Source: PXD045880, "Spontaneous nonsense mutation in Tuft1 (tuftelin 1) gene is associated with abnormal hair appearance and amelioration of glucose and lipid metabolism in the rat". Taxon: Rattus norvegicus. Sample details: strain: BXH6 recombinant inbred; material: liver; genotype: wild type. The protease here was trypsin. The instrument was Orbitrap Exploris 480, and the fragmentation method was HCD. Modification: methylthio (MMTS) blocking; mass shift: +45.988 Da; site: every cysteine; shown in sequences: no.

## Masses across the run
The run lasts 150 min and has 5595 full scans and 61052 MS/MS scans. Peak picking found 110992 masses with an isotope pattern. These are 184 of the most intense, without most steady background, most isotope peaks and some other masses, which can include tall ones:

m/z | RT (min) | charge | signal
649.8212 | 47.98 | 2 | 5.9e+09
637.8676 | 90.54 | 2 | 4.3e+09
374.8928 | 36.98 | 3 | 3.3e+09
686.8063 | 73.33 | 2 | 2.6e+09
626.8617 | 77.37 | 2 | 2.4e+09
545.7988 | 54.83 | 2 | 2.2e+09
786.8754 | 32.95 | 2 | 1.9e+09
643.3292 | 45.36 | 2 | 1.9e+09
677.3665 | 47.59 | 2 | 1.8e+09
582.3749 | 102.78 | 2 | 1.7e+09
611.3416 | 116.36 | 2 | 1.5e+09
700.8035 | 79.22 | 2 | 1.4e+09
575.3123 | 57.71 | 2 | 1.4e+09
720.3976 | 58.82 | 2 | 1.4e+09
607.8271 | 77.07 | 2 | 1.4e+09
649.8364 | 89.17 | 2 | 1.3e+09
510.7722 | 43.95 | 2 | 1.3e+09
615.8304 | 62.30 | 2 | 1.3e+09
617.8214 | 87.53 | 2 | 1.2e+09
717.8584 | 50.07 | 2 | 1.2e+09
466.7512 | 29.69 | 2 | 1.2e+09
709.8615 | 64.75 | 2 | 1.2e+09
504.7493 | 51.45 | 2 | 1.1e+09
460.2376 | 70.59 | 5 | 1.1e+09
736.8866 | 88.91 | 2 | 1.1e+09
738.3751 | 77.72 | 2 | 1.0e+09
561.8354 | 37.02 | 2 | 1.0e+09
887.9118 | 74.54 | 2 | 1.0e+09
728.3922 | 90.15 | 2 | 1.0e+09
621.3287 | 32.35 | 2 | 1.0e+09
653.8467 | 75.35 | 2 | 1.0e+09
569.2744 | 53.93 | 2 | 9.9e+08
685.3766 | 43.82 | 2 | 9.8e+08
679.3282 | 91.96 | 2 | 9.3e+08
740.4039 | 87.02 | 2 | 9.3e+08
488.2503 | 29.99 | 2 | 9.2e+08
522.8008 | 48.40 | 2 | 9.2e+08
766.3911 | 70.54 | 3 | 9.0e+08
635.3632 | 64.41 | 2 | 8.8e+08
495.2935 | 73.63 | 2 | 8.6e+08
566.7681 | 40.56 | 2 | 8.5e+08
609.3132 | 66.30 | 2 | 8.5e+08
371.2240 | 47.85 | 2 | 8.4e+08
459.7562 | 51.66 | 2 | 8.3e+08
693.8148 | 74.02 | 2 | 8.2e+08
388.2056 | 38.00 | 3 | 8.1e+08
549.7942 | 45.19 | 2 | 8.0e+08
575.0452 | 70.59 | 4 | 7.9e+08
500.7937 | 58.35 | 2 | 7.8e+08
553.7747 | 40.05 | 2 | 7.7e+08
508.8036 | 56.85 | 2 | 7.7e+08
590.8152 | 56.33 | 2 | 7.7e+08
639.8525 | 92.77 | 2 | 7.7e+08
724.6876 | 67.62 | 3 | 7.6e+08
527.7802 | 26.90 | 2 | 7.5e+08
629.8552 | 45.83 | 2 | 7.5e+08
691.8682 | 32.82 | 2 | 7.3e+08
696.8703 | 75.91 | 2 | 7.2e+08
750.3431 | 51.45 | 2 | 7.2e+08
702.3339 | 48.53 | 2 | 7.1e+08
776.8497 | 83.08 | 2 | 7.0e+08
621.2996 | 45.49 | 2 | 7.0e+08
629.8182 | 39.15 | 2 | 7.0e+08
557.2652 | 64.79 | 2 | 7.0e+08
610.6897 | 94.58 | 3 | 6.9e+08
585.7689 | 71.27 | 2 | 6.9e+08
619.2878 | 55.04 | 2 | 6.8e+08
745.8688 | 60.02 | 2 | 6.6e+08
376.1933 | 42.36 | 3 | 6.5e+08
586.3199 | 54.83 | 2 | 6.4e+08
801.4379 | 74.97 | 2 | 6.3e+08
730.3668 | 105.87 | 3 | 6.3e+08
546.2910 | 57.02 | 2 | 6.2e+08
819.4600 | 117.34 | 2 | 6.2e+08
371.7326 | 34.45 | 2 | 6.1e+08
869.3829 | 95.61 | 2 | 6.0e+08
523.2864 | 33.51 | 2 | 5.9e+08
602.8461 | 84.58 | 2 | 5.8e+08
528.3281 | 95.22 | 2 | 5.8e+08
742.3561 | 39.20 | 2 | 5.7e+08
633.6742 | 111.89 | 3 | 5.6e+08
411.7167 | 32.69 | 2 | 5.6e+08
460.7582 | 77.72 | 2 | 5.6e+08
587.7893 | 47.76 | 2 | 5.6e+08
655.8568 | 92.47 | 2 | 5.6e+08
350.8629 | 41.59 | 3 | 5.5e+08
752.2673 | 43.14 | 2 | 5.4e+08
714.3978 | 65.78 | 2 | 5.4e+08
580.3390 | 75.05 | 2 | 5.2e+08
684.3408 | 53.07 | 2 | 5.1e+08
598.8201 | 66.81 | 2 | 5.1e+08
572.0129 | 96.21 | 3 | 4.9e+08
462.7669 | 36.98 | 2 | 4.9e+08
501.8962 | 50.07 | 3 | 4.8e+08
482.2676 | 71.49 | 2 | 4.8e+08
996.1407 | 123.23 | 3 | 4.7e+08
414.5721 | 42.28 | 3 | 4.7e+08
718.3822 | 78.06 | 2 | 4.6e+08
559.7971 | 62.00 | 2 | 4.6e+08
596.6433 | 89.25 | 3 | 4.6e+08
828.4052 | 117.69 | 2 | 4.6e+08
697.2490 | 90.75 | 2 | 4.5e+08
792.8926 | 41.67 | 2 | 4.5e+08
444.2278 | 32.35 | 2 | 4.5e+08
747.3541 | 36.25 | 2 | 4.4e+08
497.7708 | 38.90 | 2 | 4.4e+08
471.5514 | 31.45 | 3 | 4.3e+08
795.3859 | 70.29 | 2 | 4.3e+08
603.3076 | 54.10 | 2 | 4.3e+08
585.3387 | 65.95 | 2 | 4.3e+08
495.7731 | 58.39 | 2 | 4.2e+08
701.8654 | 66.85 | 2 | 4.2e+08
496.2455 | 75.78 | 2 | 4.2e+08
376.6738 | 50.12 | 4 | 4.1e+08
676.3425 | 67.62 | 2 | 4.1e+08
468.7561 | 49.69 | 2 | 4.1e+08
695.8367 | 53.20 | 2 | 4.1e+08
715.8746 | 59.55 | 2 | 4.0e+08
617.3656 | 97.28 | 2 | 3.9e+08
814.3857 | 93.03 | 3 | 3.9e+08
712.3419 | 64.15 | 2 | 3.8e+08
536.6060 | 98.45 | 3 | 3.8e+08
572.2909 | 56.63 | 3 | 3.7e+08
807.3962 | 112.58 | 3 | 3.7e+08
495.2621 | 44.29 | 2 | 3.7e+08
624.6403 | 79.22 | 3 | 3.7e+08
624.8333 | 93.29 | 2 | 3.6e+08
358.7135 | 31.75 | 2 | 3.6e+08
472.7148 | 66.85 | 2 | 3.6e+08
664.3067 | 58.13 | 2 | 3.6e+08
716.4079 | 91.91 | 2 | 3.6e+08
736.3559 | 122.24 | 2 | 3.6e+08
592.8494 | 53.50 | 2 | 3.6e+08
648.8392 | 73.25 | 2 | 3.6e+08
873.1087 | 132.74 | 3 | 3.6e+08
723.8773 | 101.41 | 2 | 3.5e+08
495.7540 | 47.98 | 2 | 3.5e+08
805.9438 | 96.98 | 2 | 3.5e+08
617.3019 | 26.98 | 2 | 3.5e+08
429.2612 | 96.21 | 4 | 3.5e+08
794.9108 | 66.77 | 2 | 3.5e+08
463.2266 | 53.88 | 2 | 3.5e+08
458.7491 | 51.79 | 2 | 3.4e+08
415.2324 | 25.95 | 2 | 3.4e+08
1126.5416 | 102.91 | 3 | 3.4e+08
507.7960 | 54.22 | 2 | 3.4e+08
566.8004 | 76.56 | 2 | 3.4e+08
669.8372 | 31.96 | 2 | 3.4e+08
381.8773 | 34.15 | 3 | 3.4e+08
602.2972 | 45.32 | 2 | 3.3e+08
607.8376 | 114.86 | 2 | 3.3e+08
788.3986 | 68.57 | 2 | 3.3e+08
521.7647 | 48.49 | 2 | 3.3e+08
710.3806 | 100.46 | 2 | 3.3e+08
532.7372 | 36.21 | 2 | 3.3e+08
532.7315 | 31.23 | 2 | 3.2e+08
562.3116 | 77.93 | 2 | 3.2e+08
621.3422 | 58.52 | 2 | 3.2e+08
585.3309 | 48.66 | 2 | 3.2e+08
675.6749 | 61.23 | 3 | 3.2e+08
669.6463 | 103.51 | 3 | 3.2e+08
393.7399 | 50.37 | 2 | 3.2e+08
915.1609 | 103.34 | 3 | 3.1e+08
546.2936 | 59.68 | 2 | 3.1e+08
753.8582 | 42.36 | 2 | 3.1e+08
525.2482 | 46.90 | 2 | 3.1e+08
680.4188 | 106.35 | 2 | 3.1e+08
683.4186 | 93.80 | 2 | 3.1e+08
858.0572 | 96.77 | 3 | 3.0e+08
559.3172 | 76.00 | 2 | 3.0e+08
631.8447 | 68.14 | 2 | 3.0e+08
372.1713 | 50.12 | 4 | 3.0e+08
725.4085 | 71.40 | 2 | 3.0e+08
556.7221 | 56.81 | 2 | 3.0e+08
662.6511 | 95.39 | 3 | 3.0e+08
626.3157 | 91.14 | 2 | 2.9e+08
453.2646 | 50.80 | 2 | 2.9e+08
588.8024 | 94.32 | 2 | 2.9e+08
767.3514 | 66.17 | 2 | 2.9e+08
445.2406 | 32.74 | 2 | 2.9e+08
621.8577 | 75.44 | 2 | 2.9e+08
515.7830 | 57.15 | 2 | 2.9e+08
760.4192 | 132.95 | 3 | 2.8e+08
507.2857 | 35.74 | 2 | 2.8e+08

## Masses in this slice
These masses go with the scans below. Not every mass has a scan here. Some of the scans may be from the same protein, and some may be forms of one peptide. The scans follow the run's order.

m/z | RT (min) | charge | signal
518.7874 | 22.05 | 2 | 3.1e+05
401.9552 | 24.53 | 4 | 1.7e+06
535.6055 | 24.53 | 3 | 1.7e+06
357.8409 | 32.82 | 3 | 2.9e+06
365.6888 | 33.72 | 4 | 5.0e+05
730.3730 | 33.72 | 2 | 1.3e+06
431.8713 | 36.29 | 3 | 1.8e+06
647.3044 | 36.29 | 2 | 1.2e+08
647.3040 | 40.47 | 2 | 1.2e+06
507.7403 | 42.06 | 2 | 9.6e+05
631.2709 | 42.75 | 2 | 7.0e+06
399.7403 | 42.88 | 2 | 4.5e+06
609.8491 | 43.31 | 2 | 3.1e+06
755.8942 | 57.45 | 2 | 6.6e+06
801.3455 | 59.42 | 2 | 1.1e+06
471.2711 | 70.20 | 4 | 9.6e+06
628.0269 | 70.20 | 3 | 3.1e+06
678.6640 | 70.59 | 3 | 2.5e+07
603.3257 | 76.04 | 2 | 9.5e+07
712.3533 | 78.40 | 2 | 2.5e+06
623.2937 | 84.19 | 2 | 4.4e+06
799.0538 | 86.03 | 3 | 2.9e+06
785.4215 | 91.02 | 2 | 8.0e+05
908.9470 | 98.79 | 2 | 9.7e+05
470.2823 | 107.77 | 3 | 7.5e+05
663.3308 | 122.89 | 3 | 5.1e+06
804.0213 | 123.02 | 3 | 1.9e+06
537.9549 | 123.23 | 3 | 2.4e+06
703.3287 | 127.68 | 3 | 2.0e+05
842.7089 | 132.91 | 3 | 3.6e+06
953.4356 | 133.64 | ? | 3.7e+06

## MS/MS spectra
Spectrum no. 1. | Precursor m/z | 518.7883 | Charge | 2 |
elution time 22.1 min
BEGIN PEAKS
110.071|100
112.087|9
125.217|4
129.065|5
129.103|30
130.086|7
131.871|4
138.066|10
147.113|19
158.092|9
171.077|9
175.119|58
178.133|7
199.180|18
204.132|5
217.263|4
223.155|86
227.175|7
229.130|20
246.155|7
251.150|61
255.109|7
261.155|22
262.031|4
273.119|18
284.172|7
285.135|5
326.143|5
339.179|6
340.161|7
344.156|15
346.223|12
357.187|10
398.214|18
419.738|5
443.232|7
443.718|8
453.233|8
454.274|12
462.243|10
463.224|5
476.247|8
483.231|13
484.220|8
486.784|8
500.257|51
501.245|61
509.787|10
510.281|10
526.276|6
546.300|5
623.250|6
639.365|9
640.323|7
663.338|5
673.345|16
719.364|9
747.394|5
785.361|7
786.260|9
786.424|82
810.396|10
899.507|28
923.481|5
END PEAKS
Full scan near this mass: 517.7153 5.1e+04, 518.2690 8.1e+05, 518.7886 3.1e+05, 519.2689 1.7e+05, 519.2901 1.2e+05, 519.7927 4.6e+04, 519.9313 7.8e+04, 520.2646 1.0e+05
Matched peaks:
y1: 147.11
y2: 204.13
y3: 261.16
y4: 398.21
y5: 526.28
y6: 673.35
y7: 786.42
y8: 899.51
b2: 251.15
b5: 639.37
y1-H2O: 129.10
y1-NH3: 130.09
b3-H2O: 346.22
a2: 223.16
precursor-H2O++: 509.79
int. IL-CO: 199.18
int. IL: 227.18
immonium H: 110.07
Candidate: HILFQHGGK
Assignment confidence: near certain, 99%

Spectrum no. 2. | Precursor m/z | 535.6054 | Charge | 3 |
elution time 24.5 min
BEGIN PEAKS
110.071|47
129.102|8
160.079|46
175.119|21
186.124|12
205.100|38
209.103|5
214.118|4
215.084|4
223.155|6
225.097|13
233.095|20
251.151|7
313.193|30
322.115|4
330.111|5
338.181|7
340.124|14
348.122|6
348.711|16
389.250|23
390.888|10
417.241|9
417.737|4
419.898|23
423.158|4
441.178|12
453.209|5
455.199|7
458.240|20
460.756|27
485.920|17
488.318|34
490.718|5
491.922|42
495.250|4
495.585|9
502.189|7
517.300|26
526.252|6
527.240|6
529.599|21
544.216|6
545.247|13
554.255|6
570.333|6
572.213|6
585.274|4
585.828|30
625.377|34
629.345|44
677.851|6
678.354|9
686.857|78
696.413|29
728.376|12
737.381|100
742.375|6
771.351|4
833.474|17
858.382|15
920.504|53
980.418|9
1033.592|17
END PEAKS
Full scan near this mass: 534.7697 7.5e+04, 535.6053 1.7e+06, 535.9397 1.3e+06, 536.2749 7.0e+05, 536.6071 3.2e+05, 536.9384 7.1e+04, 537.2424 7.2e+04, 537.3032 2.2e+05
Matched peaks:
y1: 175.12
y3: 389.25
y4: 488.32
y5: 625.38
y5++: 313.19
y6: 696.41
y6++: 348.71
y7: 833.47
y7++: 417.24
y8: 920.50
y8++: 460.76
y9: 1033.59
y9++: 517.30
y10++: 585.83
y11++: 629.35
y11+++: 419.90
y12++: 686.86
y12+++: 458.24
y13++: 737.38
y13+++: 491.92
b2: 233.10
b3: 348.12
b5: 572.21
b8++: 455.20
b9: 980.42
b9++: 490.72
y3-H2O++: 186.12
y12-H2O++: 677.85
y13-H2O++: 728.38
b2-H2O: 215.08
b3-H2O: 330.11
a2: 205.10
a5: 544.22
precursor-H2O+++: 529.60
int. HA: 209.10
int. HI-CO: 223.16
int. SH: 225.10
int. HI: 251.15
int. DSH-H2O: 322.12
int. SHI: 338.18
int. DSH: 340.12
int. DSHI: 453.21
immonium H: 110.07
y12-H2O++ isotope: 678.35
Candidate: MTDSHISHAHVTIR
Assignment confidence: near certain, 99%

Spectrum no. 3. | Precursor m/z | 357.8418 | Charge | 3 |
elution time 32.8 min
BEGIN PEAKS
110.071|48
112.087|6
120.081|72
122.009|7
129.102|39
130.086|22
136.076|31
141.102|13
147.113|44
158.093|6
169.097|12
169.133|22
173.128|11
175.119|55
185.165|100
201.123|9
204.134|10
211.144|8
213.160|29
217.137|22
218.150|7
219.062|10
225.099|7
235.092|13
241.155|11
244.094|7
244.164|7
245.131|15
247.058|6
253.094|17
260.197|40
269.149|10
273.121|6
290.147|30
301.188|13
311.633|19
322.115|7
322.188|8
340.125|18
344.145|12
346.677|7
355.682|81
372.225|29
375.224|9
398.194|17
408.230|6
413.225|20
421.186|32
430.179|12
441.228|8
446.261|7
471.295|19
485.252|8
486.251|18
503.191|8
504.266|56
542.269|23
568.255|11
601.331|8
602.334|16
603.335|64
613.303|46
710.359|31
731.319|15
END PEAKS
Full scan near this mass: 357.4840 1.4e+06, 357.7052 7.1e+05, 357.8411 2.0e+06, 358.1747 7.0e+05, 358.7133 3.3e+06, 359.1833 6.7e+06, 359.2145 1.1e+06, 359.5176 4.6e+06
Matched peaks:
y1: 175.12
y3: 413.23
y4: 542.27
y5: 613.30
y6: 710.36
y6++: 355.68
y7++: 430.18
b2: 213.16
y1-NH3: 158.09
y6-H2O++: 346.68
b3-H2O: 344.15
a2: 185.17
immonium H: 110.07
immonium R-NH3: 112.09
Candidate: VLCPAETHR
Assignment confidence: near certain, 99%
Likely interfering peptide: SDHYFMDR [z=3] - y2 290.15, b3 340.13, y3 421.19, b4 503.19, y4 568.26, y5 731.32

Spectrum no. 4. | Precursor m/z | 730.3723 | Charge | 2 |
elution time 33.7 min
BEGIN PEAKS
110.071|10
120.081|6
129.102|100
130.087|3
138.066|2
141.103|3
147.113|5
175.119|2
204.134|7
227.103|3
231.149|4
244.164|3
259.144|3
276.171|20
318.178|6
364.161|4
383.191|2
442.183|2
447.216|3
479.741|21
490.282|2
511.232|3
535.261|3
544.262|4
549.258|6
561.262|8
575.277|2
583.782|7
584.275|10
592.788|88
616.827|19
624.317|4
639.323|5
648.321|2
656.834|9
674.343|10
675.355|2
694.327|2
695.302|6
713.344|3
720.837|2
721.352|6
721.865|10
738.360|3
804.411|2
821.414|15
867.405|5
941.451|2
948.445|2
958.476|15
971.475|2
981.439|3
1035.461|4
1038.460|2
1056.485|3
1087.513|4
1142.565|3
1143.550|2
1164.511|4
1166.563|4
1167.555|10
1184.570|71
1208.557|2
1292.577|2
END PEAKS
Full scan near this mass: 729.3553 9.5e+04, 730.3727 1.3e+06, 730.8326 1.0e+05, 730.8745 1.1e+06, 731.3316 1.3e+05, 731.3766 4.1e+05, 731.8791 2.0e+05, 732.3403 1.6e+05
Matched peaks:
y1: 147.11
y2: 204.13
y3: 318.18
y4: 447.22
y5: 561.26
y6: 674.34
y7: 821.41
y8: 958.48
y8++: 479.74
y9: 1087.51
y9++: 544.26
y10: 1184.57
y10++: 592.79
y11++: 656.83
b2: 276.17
b5: 639.32
b9: 1142.57
y1-H2O: 129.10
y1-NH3: 130.09
y8-NH3: 941.45
y9-H2O++: 535.26
y10-H2O: 1166.56
y10-H2O++: 583.78
y10-NH3++: 584.28
b2-NH3: 259.14
precursor-NH3++: 721.87
int. PE: 227.10
int. PEH: 364.16
int. PEHF: 511.23
int. PEHFL: 624.32
int. PEHFLN: 738.36
immonium H: 110.07
immonium F: 120.08
Candidate: FKPEHFLNENGK
Assignment confidence: near certain, 99%

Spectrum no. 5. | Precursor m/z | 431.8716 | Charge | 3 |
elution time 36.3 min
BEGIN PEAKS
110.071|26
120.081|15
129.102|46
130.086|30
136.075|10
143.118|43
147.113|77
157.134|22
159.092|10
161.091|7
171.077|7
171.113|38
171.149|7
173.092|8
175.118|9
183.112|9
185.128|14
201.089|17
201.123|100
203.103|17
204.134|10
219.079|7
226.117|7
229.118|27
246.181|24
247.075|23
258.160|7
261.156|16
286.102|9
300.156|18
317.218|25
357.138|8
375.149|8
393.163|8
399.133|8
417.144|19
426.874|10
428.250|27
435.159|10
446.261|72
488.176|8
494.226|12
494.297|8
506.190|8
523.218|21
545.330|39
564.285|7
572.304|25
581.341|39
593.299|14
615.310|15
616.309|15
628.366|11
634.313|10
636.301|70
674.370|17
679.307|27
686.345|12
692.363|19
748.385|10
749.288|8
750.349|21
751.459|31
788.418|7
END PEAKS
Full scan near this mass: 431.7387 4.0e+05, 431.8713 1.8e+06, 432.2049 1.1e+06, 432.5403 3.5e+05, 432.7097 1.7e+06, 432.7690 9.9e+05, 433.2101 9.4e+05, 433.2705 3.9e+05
Matched peaks:
y1: 147.11
y2: 246.18
y3: 317.22
y4: 446.26
y5: 545.33
y6: 674.37
y7: 788.42
b2: 247.08
b4: 435.16
b5: 506.19
y1-H2O: 129.10
y1-NH3: 130.09
y4-H2O: 428.25
b4-H2O: 417.14
a2: 219.08
int. VEA: 300.16
int. DSTA: 375.15
Candidate: MDSTANEVEAVK
Assignment confidence: near certain, 99%

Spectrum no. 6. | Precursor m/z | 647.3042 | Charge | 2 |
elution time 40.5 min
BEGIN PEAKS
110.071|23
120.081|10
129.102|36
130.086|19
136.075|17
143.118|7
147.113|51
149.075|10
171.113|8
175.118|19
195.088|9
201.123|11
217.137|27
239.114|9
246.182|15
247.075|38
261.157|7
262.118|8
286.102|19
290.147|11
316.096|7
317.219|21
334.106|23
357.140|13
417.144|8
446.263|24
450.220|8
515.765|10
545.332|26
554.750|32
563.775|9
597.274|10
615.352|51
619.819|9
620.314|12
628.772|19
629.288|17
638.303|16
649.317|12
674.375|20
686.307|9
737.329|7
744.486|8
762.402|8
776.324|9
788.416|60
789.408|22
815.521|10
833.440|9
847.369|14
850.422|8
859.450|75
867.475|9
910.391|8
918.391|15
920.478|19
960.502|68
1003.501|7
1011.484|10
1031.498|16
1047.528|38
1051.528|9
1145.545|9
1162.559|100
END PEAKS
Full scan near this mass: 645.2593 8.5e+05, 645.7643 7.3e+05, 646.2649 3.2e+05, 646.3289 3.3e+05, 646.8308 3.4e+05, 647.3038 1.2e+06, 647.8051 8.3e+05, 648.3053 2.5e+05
The same neutral mass as scan 5, in a different charge state, but 4 min later. The peaks in common include that scan's b2, y1, y2, y3, y4, y5, y6 and y7.
Matched peaks:
y1: 147.11
y2: 246.18
y3: 317.22
y4: 446.26
y5: 545.33
y6: 674.38
y7: 788.42
y8: 859.45
y9: 960.50
y10: 1047.53
y11: 1162.56
b2: 247.08
b3: 334.11
y1-H2O: 129.10
y1-NH3: 130.09
y10-NH3++: 515.77
y11-NH3: 1145.55
b3-H2O: 316.10
b4-H2O: 417.14
precursor-H2O++: 638.30
int. AV-CO: 143.12
int. AV: 171.11
Candidate: MDSTANEVEAVK
Assignment confidence: near certain, 99%

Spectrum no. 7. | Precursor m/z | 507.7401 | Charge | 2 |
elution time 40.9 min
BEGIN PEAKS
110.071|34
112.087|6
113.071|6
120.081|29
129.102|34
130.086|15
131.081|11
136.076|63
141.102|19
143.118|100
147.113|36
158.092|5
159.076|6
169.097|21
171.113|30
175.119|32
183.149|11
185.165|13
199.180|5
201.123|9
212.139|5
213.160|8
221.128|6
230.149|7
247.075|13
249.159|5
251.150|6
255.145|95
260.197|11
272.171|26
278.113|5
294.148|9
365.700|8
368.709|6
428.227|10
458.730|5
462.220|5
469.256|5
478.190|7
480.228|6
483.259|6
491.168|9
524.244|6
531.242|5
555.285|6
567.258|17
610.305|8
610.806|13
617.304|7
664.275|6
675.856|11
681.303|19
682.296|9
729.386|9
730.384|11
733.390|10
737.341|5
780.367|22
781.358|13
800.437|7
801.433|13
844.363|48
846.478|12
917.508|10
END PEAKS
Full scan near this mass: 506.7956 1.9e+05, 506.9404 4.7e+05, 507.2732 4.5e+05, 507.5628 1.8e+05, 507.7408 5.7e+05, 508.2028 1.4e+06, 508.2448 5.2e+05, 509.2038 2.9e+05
Matched peaks:
y1: 147.11
y2: 294.15
y3: 480.23
y4: 567.26
y5: 681.30
y6: 844.36
b2: 171.11
y1-H2O: 129.10
y1-NH3: 130.09
y2-CH4SO: 230.15
y3-H2O: 462.22
y5-CH4SO: 617.30
y5-NH3: 664.28
y6-CH4SO: 780.37
a2: 143.12
immonium Y: 136.08
Candidate: AVYNSWM(+15.99)K
Assignment confidence: near certain, 99%

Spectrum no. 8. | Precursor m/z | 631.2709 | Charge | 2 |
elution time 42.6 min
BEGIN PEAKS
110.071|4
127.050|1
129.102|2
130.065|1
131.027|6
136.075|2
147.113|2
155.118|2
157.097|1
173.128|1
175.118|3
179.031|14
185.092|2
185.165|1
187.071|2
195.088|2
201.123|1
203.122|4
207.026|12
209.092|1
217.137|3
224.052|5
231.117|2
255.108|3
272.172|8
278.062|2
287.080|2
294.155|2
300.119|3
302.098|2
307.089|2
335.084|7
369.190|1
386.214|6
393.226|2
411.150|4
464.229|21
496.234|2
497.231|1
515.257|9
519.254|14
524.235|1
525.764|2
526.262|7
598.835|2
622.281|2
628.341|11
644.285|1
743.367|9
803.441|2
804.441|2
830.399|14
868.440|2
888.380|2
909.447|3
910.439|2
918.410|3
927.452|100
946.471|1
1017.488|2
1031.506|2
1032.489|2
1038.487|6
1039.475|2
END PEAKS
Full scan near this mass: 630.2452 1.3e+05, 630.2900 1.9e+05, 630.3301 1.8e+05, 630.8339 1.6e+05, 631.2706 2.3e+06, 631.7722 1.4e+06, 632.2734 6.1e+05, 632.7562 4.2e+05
Matched peaks:
y1: 175.12
y2: 272.17
y3: 386.21
y4: 515.26
y5: 628.34
y6: 743.37
y7: 830.40
y8: 927.45
y8++: 464.23
b2: 207.03
b3: 335.08
y3-NH3: 369.19
y8-H2O: 909.45
y9-NH3: 1038.49
y9-H2O++: 519.25
a2: 179.03
a3: 307.09
int. PS-CO: 157.10
int. PS: 185.09
int. CQ: 278.06
int. PSD: 300.12
Candidate: GCQPSDIENPR
Assignment confidence: near certain, 99%

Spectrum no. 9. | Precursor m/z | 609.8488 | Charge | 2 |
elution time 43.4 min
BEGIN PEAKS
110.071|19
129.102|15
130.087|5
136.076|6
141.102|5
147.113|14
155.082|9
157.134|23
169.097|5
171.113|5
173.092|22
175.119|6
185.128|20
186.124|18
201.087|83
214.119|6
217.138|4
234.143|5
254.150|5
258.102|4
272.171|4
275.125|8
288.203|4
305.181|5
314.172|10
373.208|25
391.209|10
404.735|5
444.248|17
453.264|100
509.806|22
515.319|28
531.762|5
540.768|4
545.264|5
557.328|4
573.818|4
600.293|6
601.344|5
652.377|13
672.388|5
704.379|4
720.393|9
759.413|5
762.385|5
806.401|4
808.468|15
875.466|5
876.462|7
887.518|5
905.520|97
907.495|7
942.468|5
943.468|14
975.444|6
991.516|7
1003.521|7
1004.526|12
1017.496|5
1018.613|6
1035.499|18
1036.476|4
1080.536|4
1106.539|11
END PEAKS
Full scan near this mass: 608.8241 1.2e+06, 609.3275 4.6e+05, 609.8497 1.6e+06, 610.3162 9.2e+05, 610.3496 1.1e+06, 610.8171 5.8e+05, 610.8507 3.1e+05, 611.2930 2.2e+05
Matched peaks:
y1: 147.11
y2: 234.14
y3: 305.18
y5: 515.32
y6: 652.38
y8: 808.47
y8++: 404.74
y9: 905.52
y9++: 453.26
y10: 1018.61
y10++: 509.81
b2: 201.09
b3: 314.17
b7: 704.38
y1-H2O: 129.10
y1-NH3: 130.09
y9-H2O: 887.52
a2: 173.09
int. PG: 155.08
int. LA-CO: 157.13
int. LA: 185.13
int. PGV: 254.15
int. PGVH: 391.21
int. PGVHPL: 601.34
immonium H: 110.07
Candidate: AELPGVHPLASK
Assignment confidence: near certain, 99%

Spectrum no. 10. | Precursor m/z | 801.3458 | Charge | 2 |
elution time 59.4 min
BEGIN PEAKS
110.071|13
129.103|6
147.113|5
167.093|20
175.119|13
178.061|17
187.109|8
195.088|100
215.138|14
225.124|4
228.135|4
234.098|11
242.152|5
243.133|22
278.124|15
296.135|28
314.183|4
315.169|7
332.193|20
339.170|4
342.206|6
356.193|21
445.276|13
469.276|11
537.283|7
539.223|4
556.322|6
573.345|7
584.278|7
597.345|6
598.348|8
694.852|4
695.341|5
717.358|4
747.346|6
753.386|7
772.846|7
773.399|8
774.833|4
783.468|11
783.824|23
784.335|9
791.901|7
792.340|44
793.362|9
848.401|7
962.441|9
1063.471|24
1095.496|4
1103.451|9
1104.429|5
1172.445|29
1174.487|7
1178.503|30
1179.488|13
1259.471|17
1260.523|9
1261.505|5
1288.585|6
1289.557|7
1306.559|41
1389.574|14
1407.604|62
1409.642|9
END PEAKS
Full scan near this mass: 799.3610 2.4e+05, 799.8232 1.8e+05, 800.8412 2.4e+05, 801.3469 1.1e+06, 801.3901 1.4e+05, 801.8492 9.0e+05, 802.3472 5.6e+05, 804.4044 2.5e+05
Matched peaks:
y1: 175.12
y4: 584.28
y5: 747.35
y7: 962.44
y8: 1063.47
y9: 1178.50
y10: 1306.56
y11: 1407.60
y12++: 772.85
b2: 195.09
b3: 296.14
b5: 539.22
y11-H2O: 1389.57
b3-H2O: 278.12
a2: 167.09
precursor-H2O++: 792.34
immonium H: 110.07
Candidate: GHTQDTNTYFLCR
Assignment confidence: near certain, 99%

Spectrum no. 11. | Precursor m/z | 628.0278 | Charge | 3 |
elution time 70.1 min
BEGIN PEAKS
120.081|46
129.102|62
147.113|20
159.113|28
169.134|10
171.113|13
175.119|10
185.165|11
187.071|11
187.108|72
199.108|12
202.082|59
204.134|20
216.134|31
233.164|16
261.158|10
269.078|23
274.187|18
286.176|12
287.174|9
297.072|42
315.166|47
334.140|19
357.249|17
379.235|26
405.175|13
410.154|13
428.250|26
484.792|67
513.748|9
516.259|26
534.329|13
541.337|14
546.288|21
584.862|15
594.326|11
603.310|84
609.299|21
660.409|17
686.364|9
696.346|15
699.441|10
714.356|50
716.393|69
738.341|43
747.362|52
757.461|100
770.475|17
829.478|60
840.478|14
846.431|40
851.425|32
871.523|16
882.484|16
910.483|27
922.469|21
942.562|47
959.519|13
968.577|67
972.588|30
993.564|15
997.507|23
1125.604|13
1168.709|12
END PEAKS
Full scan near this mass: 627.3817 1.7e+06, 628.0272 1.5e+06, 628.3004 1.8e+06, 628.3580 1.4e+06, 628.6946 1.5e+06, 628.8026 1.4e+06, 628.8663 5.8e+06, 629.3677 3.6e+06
Matched peaks:
y1: 147.11
y2: 204.13
y3++: 159.11
y6: 660.41
y7: 757.46
y7++: 379.24
y9: 972.59
y11: 1168.71
y11++: 584.86
b4: 516.26
b6: 714.36
b8: 910.48
b9: 997.51
b10: 1125.60
y1-H2O: 129.10
y2-NH3: 187.11
b6-H2O: 696.35
a6: 686.36
a8: 882.48
immonium F: 120.08
Candidate: DRPFPTPVSKPPVFLGK
Assignment confidence: near certain, 99%
Likely interfering peptide: SNILLLGPTGSGK [z=2] - b2 202.08, b3 315.17, b4 428.25, b5 541.34, y6 546.29, y7 603.31, y8 716.39, y9 829.48, y10 942.56

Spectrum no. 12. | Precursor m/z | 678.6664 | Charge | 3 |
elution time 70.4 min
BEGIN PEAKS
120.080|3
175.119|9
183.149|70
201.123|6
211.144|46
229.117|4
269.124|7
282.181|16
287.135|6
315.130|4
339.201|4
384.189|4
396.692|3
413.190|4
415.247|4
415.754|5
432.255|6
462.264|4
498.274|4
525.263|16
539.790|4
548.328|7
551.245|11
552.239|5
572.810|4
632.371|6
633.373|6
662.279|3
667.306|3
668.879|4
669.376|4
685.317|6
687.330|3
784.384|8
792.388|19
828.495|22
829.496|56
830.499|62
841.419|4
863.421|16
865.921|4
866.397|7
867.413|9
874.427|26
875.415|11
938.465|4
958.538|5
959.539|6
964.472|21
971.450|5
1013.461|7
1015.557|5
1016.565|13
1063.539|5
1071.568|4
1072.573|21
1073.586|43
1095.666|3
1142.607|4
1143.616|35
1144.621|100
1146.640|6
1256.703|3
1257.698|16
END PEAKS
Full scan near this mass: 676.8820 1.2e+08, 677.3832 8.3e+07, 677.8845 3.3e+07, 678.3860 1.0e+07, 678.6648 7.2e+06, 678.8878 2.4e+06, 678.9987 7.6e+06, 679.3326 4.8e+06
Matched peaks:
y1: 175.12
y4: 551.25
y6: 792.39
y6++: 396.69
y7: 863.42
y8: 964.47
y9: 1063.54
y16++: 874.43
y17++: 938.47
b3: 287.14
b4: 384.19
b10: 971.45
y5-NH3: 662.28
y16-NH3++: 865.92
b3-H2O: 269.12
Candidate: ASQPPSSSTQVTAIQCNIR
Assignment confidence: near certain, 99%

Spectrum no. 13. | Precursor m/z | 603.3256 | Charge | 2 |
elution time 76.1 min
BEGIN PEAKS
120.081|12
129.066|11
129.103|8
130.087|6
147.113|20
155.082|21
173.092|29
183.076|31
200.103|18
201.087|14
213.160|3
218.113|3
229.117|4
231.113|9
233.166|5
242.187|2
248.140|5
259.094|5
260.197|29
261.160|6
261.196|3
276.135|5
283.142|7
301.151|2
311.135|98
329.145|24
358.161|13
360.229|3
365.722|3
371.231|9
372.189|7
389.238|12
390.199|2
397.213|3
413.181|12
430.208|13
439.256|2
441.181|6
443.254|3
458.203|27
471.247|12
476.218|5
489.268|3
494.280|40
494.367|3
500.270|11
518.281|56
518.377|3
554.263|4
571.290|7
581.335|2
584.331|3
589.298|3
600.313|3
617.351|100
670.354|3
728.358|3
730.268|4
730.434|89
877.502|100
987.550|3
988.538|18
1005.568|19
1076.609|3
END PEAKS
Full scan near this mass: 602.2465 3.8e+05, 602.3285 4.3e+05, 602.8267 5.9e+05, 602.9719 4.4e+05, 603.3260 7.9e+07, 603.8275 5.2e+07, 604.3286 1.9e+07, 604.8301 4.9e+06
Matched peaks:
y1: 147.11
y2: 260.20
y3: 389.24
y4: 518.28
y5: 617.35
y6: 730.43
y6++: 365.72
y7: 877.50
y7++: 439.26
y8: 1005.57
y9: 1076.61
b2: 201.09
b3: 329.15
b4: 476.22
b5: 589.30
y1-H2O: 129.10
y1-NH3: 130.09
y2-H2O: 242.19
y3-H2O: 371.23
y4-H2O: 500.27
y8-H2O: 987.55
y8-NH3: 988.54
y8-H2O++: 494.28
b2-H2O: 183.08
b3-H2O: 311.14
b4-H2O: 458.20
b5-H2O: 571.29
b6-H2O: 670.35
a2: 173.09
a3: 301.15
int. AQ: 200.10
int. LV: 213.16
int. VE: 229.12
int. FL-CO: 233.17
int. QF-CO: 248.14
int. EE: 259.09
int. FL: 261.16
int. QF: 276.14
int. VEE: 358.16
int. FLV: 360.23
int. LVEE: 471.25
int. FLVE: 489.27
immonium F: 120.08
Candidate: EAQFLVEELK
Assignment confidence: near certain, 99%

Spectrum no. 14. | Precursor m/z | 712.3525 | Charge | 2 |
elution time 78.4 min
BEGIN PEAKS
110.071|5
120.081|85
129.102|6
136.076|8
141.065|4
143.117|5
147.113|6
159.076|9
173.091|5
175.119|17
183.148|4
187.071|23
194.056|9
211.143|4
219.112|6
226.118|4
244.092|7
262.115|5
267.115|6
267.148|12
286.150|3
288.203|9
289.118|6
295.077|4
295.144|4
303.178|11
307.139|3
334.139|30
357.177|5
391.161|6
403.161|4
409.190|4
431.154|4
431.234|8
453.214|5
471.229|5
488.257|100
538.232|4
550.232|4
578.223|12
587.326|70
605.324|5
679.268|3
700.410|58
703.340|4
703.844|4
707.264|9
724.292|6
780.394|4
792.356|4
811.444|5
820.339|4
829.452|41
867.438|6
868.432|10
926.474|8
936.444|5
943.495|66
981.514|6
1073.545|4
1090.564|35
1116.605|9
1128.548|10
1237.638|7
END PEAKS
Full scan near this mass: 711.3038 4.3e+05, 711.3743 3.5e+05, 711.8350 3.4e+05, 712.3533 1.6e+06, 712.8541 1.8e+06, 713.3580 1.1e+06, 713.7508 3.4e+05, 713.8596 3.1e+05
Matched peaks:
y1: 175.12
y2: 303.18
y3: 431.23
y4: 488.26
y5: 587.33
y6: 700.41
y7: 829.45
y8: 943.50
y9: 1090.56
y10: 1237.64
b2: 187.07
b3: 334.14
b6: 724.29
b8: 936.44
y2-NH3: 286.15
y4-NH3: 471.23
y7-H2O: 811.44
y8-NH3: 926.47
y9-NH3: 1073.55
b5-NH3: 578.22
b6-NH3: 707.26
a2: 159.08
precursor-H2O++: 703.34
precursor-NH3++: 703.84
int. NE: 244.09
int. FF-CO: 267.15
int. FF: 295.14
int. NEL: 357.18
int. FNE: 391.16
int. FFN: 409.19
int. EFFN: 538.23
immonium F: 120.08
Candidate: GEFFNELVGQQR
Assignment confidence: near certain, 99%

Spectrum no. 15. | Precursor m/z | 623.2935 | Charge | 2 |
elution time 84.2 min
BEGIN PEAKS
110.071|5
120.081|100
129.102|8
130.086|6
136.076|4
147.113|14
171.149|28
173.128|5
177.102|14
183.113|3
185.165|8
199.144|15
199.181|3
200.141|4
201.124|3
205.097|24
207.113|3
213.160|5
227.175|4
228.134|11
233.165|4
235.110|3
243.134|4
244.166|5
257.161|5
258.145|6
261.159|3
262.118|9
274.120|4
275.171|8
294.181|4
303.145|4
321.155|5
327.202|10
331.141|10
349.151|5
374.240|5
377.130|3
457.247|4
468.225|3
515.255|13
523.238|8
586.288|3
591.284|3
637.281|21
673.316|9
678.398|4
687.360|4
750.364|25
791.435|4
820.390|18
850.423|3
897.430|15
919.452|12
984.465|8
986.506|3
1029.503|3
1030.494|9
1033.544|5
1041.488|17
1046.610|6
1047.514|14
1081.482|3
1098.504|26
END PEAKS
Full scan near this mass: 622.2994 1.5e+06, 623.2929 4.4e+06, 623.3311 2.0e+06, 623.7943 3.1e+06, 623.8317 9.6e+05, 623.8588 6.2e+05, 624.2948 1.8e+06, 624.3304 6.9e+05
Matched peaks:
y1: 147.11
y2: 275.17
y3: 374.24
y4: 523.24
y5: 637.28
y6: 750.36
y7: 897.43
y8: 984.47
y9: 1041.49
y10: 1098.50
b2: 205.10
b3: 262.12
b4: 349.15
y1-H2O: 129.10
y1-NH3: 130.09
y2-H2O: 257.16
y2-NH3: 258.15
y10-NH3: 1081.48
b4-H2O: 331.14
a2: 177.10
a4: 321.16
int. LN-CO: 200.14
int. SF-CO: 207.11
int. LN: 228.13
int. FL-CO: 233.17
int. SF: 235.11
int. FL: 261.16
int. LNC: 377.13
immonium F: 120.08
Candidate: FGGSFLNCVQK
Assignment confidence: near certain, 99%

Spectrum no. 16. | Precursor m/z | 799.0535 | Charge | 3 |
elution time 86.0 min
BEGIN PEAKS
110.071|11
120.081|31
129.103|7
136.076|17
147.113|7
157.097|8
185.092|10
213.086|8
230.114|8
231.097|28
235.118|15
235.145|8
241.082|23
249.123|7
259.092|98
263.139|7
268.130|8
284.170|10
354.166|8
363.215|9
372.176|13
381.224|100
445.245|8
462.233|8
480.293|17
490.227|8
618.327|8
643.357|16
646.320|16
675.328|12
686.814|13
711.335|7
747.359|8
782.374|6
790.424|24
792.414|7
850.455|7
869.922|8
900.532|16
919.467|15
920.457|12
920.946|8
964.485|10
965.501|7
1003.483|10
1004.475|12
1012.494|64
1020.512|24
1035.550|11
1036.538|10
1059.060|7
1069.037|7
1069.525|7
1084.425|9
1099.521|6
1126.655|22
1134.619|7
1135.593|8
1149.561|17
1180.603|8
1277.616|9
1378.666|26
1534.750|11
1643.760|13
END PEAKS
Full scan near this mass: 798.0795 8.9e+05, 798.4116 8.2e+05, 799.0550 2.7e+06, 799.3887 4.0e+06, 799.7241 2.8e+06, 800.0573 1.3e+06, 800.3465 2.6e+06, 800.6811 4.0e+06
Matched peaks:
y1: 147.11
y2: 284.17
y3: 381.22
y4: 480.29
y5: 643.36
y6: 790.42
y7: 919.47
y8: 1020.51
y9: 1149.56
y10: 1277.62
y11: 1378.67
y13: 1534.75
y15++: 869.92
y16++: 920.46
y18++: 1012.49
y18+++: 675.33
y19++: 1069.04
b2: 259.09
b3: 372.18
y1-H2O: 129.10
y3-H2O: 363.22
y8-NH3: 1003.48
b2-H2O: 241.08
b3-H2O: 354.17
a2: 231.10
int. GV: 157.10
int. PS: 185.09
int. TQ: 230.11
int. PH: 235.12
int. YV-CO: 235.15
int. YV: 263.14
int. PSTGF: 490.23
immonium H: 110.07
immonium F: 120.08
immonium Y: 136.08
Candidate: EELPSTGFGVTQETEFYVPHK
Assignment confidence: near certain, 99%

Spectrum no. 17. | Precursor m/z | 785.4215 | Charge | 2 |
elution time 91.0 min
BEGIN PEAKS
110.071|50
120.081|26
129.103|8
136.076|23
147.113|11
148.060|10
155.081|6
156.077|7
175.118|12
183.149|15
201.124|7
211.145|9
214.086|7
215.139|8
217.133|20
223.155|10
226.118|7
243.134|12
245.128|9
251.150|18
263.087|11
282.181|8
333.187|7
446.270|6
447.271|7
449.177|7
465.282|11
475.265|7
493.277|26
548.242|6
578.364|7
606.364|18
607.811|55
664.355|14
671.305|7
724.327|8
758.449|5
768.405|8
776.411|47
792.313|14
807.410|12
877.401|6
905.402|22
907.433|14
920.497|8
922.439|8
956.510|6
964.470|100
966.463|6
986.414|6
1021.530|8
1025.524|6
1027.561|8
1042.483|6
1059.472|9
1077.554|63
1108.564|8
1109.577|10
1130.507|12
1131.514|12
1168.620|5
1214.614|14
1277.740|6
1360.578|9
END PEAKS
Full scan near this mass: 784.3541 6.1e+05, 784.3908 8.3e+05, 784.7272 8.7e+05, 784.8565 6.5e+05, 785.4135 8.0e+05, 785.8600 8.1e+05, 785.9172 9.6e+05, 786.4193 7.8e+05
Matched peaks:
y1: 175.12
y3: 333.19
y4: 446.27
y7: 758.45
y8: 907.43
y9: 964.47
y10: 1077.55
y11: 1214.61
y11++: 607.81
y12++: 664.36
b2: 243.13
b4: 493.28
b5: 606.36
y2-NH3: 245.13
b4-H2O: 475.27
a2: 215.14
a4: 465.28
a5: 578.36
precursor-H2O++: 776.41
int. LH-CO: 223.16
int. LH: 251.15
immonium H: 110.07
Candidate: ELLHLGCNVVIASR
Assignment confidence: near certain, 99%

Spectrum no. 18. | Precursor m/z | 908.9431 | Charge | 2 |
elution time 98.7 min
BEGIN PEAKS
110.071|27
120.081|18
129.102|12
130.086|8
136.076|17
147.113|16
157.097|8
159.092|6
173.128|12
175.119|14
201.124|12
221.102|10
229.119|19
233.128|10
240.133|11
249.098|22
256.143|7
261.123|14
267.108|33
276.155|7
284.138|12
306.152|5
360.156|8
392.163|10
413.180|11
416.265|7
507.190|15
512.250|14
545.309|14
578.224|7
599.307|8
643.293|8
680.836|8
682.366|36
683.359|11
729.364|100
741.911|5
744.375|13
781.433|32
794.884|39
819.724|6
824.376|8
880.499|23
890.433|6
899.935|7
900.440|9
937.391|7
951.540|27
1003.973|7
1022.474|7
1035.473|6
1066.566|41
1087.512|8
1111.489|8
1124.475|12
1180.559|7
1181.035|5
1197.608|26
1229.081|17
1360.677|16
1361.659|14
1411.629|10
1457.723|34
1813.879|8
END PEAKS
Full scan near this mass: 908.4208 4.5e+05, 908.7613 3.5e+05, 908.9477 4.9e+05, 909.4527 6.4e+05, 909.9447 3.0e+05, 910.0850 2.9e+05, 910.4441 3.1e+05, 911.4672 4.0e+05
Matched peaks:
y1: 175.12
y3: 416.27
y4: 545.31
y5: 682.37
y6: 781.43
y7: 880.50
y8: 951.54
y9: 1066.57
y10: 1197.61
y10++: 599.31
y11: 1360.68
y11++: 680.84
y12: 1457.72
y12++: 729.36
y13++: 794.88
b2: 229.12
b3: 360.16
b8: 937.39
a2: 201.12
precursor-H2O++: 899.94
precursor-NH3++: 900.44
int. PY-CO: 233.13
int. HE-H2O: 249.10
int. PY: 261.12
int. HE: 267.11
int. MPY: 392.16
int. DMPY: 507.19
immonium H: 110.07
immonium Y: 136.08
Candidate: LDMPYMDAVVHEIQR
Assignment confidence: near certain, 99%

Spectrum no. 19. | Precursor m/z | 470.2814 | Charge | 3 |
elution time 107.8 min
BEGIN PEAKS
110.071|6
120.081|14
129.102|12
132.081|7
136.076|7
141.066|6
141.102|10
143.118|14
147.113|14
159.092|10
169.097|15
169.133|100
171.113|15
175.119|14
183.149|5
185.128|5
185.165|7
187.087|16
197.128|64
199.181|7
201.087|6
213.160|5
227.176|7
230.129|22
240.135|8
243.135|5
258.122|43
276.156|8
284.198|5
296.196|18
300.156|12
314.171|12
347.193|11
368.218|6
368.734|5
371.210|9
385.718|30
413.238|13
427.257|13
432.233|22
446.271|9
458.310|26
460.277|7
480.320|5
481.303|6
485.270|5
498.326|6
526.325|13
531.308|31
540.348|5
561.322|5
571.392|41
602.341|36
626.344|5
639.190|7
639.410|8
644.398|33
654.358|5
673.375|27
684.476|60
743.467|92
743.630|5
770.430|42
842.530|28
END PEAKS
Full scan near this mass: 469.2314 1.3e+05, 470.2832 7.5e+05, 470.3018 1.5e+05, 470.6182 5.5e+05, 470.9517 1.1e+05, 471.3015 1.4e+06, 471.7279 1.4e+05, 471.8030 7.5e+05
Matched peaks:
y1: 175.12
y3: 432.23
y4: 531.31
y5: 602.34
y6: 673.38
y7: 770.43
y7++: 385.72
b2: 171.11
b3: 300.16
b4: 413.24
b5: 526.33
b6: 639.41
a2: 143.12
a5: 498.33
int. PAA: 240.14
int. AEL: 314.17
int. AELL: 427.26
immonium W: 159.09
Candidate: VAELLLPAAVAWR
Assignment confidence: near certain, 99%

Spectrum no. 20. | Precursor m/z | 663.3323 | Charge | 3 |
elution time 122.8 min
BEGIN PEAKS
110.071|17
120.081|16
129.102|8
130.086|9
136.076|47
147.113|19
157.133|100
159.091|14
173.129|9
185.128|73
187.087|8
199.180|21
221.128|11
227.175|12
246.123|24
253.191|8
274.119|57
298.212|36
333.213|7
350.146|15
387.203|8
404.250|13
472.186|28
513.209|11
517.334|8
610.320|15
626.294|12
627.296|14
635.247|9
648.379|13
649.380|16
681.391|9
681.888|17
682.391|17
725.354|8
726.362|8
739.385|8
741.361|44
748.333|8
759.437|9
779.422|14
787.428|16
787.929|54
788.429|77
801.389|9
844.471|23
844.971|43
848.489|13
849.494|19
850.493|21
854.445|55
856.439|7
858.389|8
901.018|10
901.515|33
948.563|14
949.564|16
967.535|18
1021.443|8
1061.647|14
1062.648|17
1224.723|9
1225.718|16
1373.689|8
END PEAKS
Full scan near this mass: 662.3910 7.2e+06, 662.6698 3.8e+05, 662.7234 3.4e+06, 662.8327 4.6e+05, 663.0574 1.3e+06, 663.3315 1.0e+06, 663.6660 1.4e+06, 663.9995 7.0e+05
Matched peaks:
y1: 147.11
y3: 333.21
y5: 610.32
y6: 741.36
y7: 854.45
y8: 967.54
y12: 1373.69
y14++: 801.39
b2: 274.12
b3: 387.20
b8: 858.39
b9: 1021.44
y1-H2O: 129.10
y1-NH3: 130.09
a2: 246.12
int. PMGAD: 472.19
int. PMGADY: 635.25
immonium Y: 136.08
immonium W: 159.09
Candidate: SWLPMGADYIIMNYSVK
Assignment confidence: near certain, 99%

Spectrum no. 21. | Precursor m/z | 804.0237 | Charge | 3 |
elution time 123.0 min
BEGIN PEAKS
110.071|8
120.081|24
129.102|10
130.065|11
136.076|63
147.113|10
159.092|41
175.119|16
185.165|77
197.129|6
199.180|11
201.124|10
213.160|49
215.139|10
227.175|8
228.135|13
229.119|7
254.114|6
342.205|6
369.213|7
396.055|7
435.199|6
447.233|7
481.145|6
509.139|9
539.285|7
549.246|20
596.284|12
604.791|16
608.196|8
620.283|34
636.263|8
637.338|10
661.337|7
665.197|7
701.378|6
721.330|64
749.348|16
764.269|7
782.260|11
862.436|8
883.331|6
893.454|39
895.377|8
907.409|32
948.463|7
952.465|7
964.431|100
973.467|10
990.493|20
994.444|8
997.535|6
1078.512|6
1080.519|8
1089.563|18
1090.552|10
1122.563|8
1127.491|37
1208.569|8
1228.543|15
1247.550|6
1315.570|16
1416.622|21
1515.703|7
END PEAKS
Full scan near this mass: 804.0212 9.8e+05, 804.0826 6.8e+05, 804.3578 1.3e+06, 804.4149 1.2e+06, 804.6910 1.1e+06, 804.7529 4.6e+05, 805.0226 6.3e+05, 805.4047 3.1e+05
Matched peaks:
y1: 175.12
y3: 435.20
y4: 549.25
y5: 620.28
y6: 721.33
y7: 907.41
y8: 964.43
y9: 1127.49
y10: 1228.54
y11: 1315.57
y12: 1416.62
y13: 1515.70
b2: 213.16
y13-H2O++: 749.35
b4-H2O: 369.21
a2: 185.17
int. VT: 201.12
int. PCC: 396.06
int. PCCI: 509.14
immonium Y: 136.08
immonium W: 159.09
Candidate: LVSSPCCIVTSTYGWTANMER
Assignment confidence: near certain, 99%

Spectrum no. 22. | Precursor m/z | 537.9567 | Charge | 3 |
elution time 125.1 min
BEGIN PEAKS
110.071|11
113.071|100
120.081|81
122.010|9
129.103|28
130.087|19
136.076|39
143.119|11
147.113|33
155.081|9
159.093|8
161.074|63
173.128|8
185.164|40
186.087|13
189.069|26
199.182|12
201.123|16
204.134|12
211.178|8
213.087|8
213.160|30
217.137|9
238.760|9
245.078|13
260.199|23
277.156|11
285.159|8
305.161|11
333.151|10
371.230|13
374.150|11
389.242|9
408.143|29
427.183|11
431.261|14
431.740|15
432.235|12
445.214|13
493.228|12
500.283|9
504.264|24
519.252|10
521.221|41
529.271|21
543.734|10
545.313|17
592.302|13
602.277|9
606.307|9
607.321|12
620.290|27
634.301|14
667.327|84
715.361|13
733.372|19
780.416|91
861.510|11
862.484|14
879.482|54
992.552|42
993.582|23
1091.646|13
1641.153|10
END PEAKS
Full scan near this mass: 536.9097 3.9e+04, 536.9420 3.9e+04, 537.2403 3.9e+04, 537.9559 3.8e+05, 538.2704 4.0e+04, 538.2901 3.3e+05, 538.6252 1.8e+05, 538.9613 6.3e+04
Matched peaks:
y1: 147.11
y2: 260.20
y3: 389.24
y4: 504.26
y5: 667.33
y6: 780.42
y7: 879.48
y8: 992.55
y9: 1091.65
b2: 189.07
b5: 374.15
b6: 521.22
b7: 620.29
b8: 733.37
y1-H2O: 129.10
y1-NH3: 130.09
y3-H2O: 371.23
b7-H2O: 602.28
b8-H2O: 715.36
a2: 161.07
a6: 493.23
int. VL-CO: 185.16
int. GGA: 186.09
int. VL: 213.16
int. DE: 245.08
int. LY: 277.16
int. YDE: 408.14
immonium F: 120.08
immonium Y: 136.08
Candidate: GMGGAFVLVLYDEIK
Assignment confidence: near certain, 99%

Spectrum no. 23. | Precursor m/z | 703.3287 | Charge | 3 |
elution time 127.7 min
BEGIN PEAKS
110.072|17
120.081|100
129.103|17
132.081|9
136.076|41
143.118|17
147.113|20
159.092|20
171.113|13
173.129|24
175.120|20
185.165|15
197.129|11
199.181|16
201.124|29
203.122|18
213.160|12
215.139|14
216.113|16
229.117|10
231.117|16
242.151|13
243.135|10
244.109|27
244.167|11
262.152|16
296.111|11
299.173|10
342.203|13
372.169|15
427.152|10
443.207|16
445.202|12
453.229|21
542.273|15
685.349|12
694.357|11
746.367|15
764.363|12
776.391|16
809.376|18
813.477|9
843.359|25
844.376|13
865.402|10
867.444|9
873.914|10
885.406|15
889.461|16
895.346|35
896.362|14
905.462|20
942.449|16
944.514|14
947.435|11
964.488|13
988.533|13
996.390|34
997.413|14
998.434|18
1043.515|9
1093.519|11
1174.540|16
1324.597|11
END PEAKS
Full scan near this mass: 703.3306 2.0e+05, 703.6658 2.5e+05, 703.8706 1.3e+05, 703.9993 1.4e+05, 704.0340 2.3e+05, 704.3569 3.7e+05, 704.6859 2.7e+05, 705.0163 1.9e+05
Matched peaks:
y1: 147.11
y2: 296.11
y3: 427.15
y7: 895.35
y8: 996.39
y11: 1324.60
b2: 244.11
b3: 372.17
b4: 443.21
b5: 542.27
y1-H2O: 129.10
b8-H2O: 867.44
a2: 216.11
int. QAV: 299.17
int. VIE: 342.20
immonium F: 120.08
immonium Y: 136.08
immonium W: 159.09
Candidate: GWQAVIETNLTGTFYMCK
Assignment confidence: near certain, 99%

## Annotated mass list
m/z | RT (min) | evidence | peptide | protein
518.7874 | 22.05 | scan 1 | HILFQHGGK | Fbxo6
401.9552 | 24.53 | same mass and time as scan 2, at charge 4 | MTDSHISHAHVTIR | Vwa8
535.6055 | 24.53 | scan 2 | MTDSHISHAHVTIR | Vwa8
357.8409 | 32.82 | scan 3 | VLCPAETHR | Vwa8
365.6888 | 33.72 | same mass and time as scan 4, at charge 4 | FKPEHFLNENGK | Cyp2e1
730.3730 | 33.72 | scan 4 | FKPEHFLNENGK | Cyp2e1
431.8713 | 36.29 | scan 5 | MDSTANEVEAVK | P4hb
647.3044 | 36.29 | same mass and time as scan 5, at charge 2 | MDSTANEVEAVK | P4hb
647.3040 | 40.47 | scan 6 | MDSTANEVEAVK | P4hb
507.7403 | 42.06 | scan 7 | AVYNSWM(+15.99)K | Pecr
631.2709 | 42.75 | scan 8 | GCQPSDIENPR | a variant or close relative of Itgb1
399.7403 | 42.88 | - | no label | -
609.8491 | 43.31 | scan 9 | AELPGVHPLASK | Umps
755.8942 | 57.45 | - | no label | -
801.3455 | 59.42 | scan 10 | GHTQDTNTYFLCR | FAD synthase (A6J6F7)
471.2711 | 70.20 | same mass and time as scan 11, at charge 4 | DRPFPTPVSKPPVFLGK | Dbt
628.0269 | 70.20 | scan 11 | DRPFPTPVSKPPVFLGK | Dbt
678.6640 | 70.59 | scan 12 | ASQPPSSSTQVTAIQCNIR | Pecr
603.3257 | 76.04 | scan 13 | EAQFLVEELK | Cyp2e1
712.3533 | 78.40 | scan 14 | GEFFNELVGQQR | Itgb1
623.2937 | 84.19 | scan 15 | FGGSFLNCVQK | Qng1
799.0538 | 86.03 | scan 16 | EELPSTGFGVTQETEFYVPHK | Vwa8
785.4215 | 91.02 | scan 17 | ELLHLGCNVVIASR | Pecr
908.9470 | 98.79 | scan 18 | LDMPYMDAVVHEIQR | Cyp2e1
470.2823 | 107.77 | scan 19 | VAELLLPAAVAWR | Qng1
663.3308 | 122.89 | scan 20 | SWLPMGADYIIMNYSVK | Stard10
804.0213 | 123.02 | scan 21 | LVSSPCCIVTSTYGWTANMER | Hsp90ab1
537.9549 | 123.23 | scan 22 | GMGGAFVLVLYDEIK | Slc25a5 (or a close relative)
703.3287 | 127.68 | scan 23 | GWQAVIETNLTGTFYMCK | Pecr
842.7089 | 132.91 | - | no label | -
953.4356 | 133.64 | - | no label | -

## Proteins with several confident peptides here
- Scans 2, 3 and 16: 3 peptides of von Willebrand factor A domain-containing protein 8 (Vwa8, A0A0G2K3W1). These scans cover residues 381-394, 1062-1070 and 1313-1333 of its 1905 residues.
- Scans 4, 13 and 18: 3 peptides of Cytochrome P450 2E1 (Cyp2e1, P05182). These scans cover residues 150-159, 345-359 and 409-420 of its 493 residues.
- Scans 7, 12, 17 and 23: 4 peptides of Peroxisomal trans-2-enoyl-CoA reductase (Pecr, Q9WVK3). These scans cover residues 37-50, 64-82 and 123-148 of its 303 residues.
- Scans 8 and 14: 2 peptides of Integrin beta-1 (Itgb1, P49134) or of its close relatives.
- Scans 15 and 19: 2 peptides of Queuosine 5'-phosphate N-glycosylase/hydrolase (Qng1, A6KAK3). These scans cover residues 33-45 and 163-173 of its 341 residues.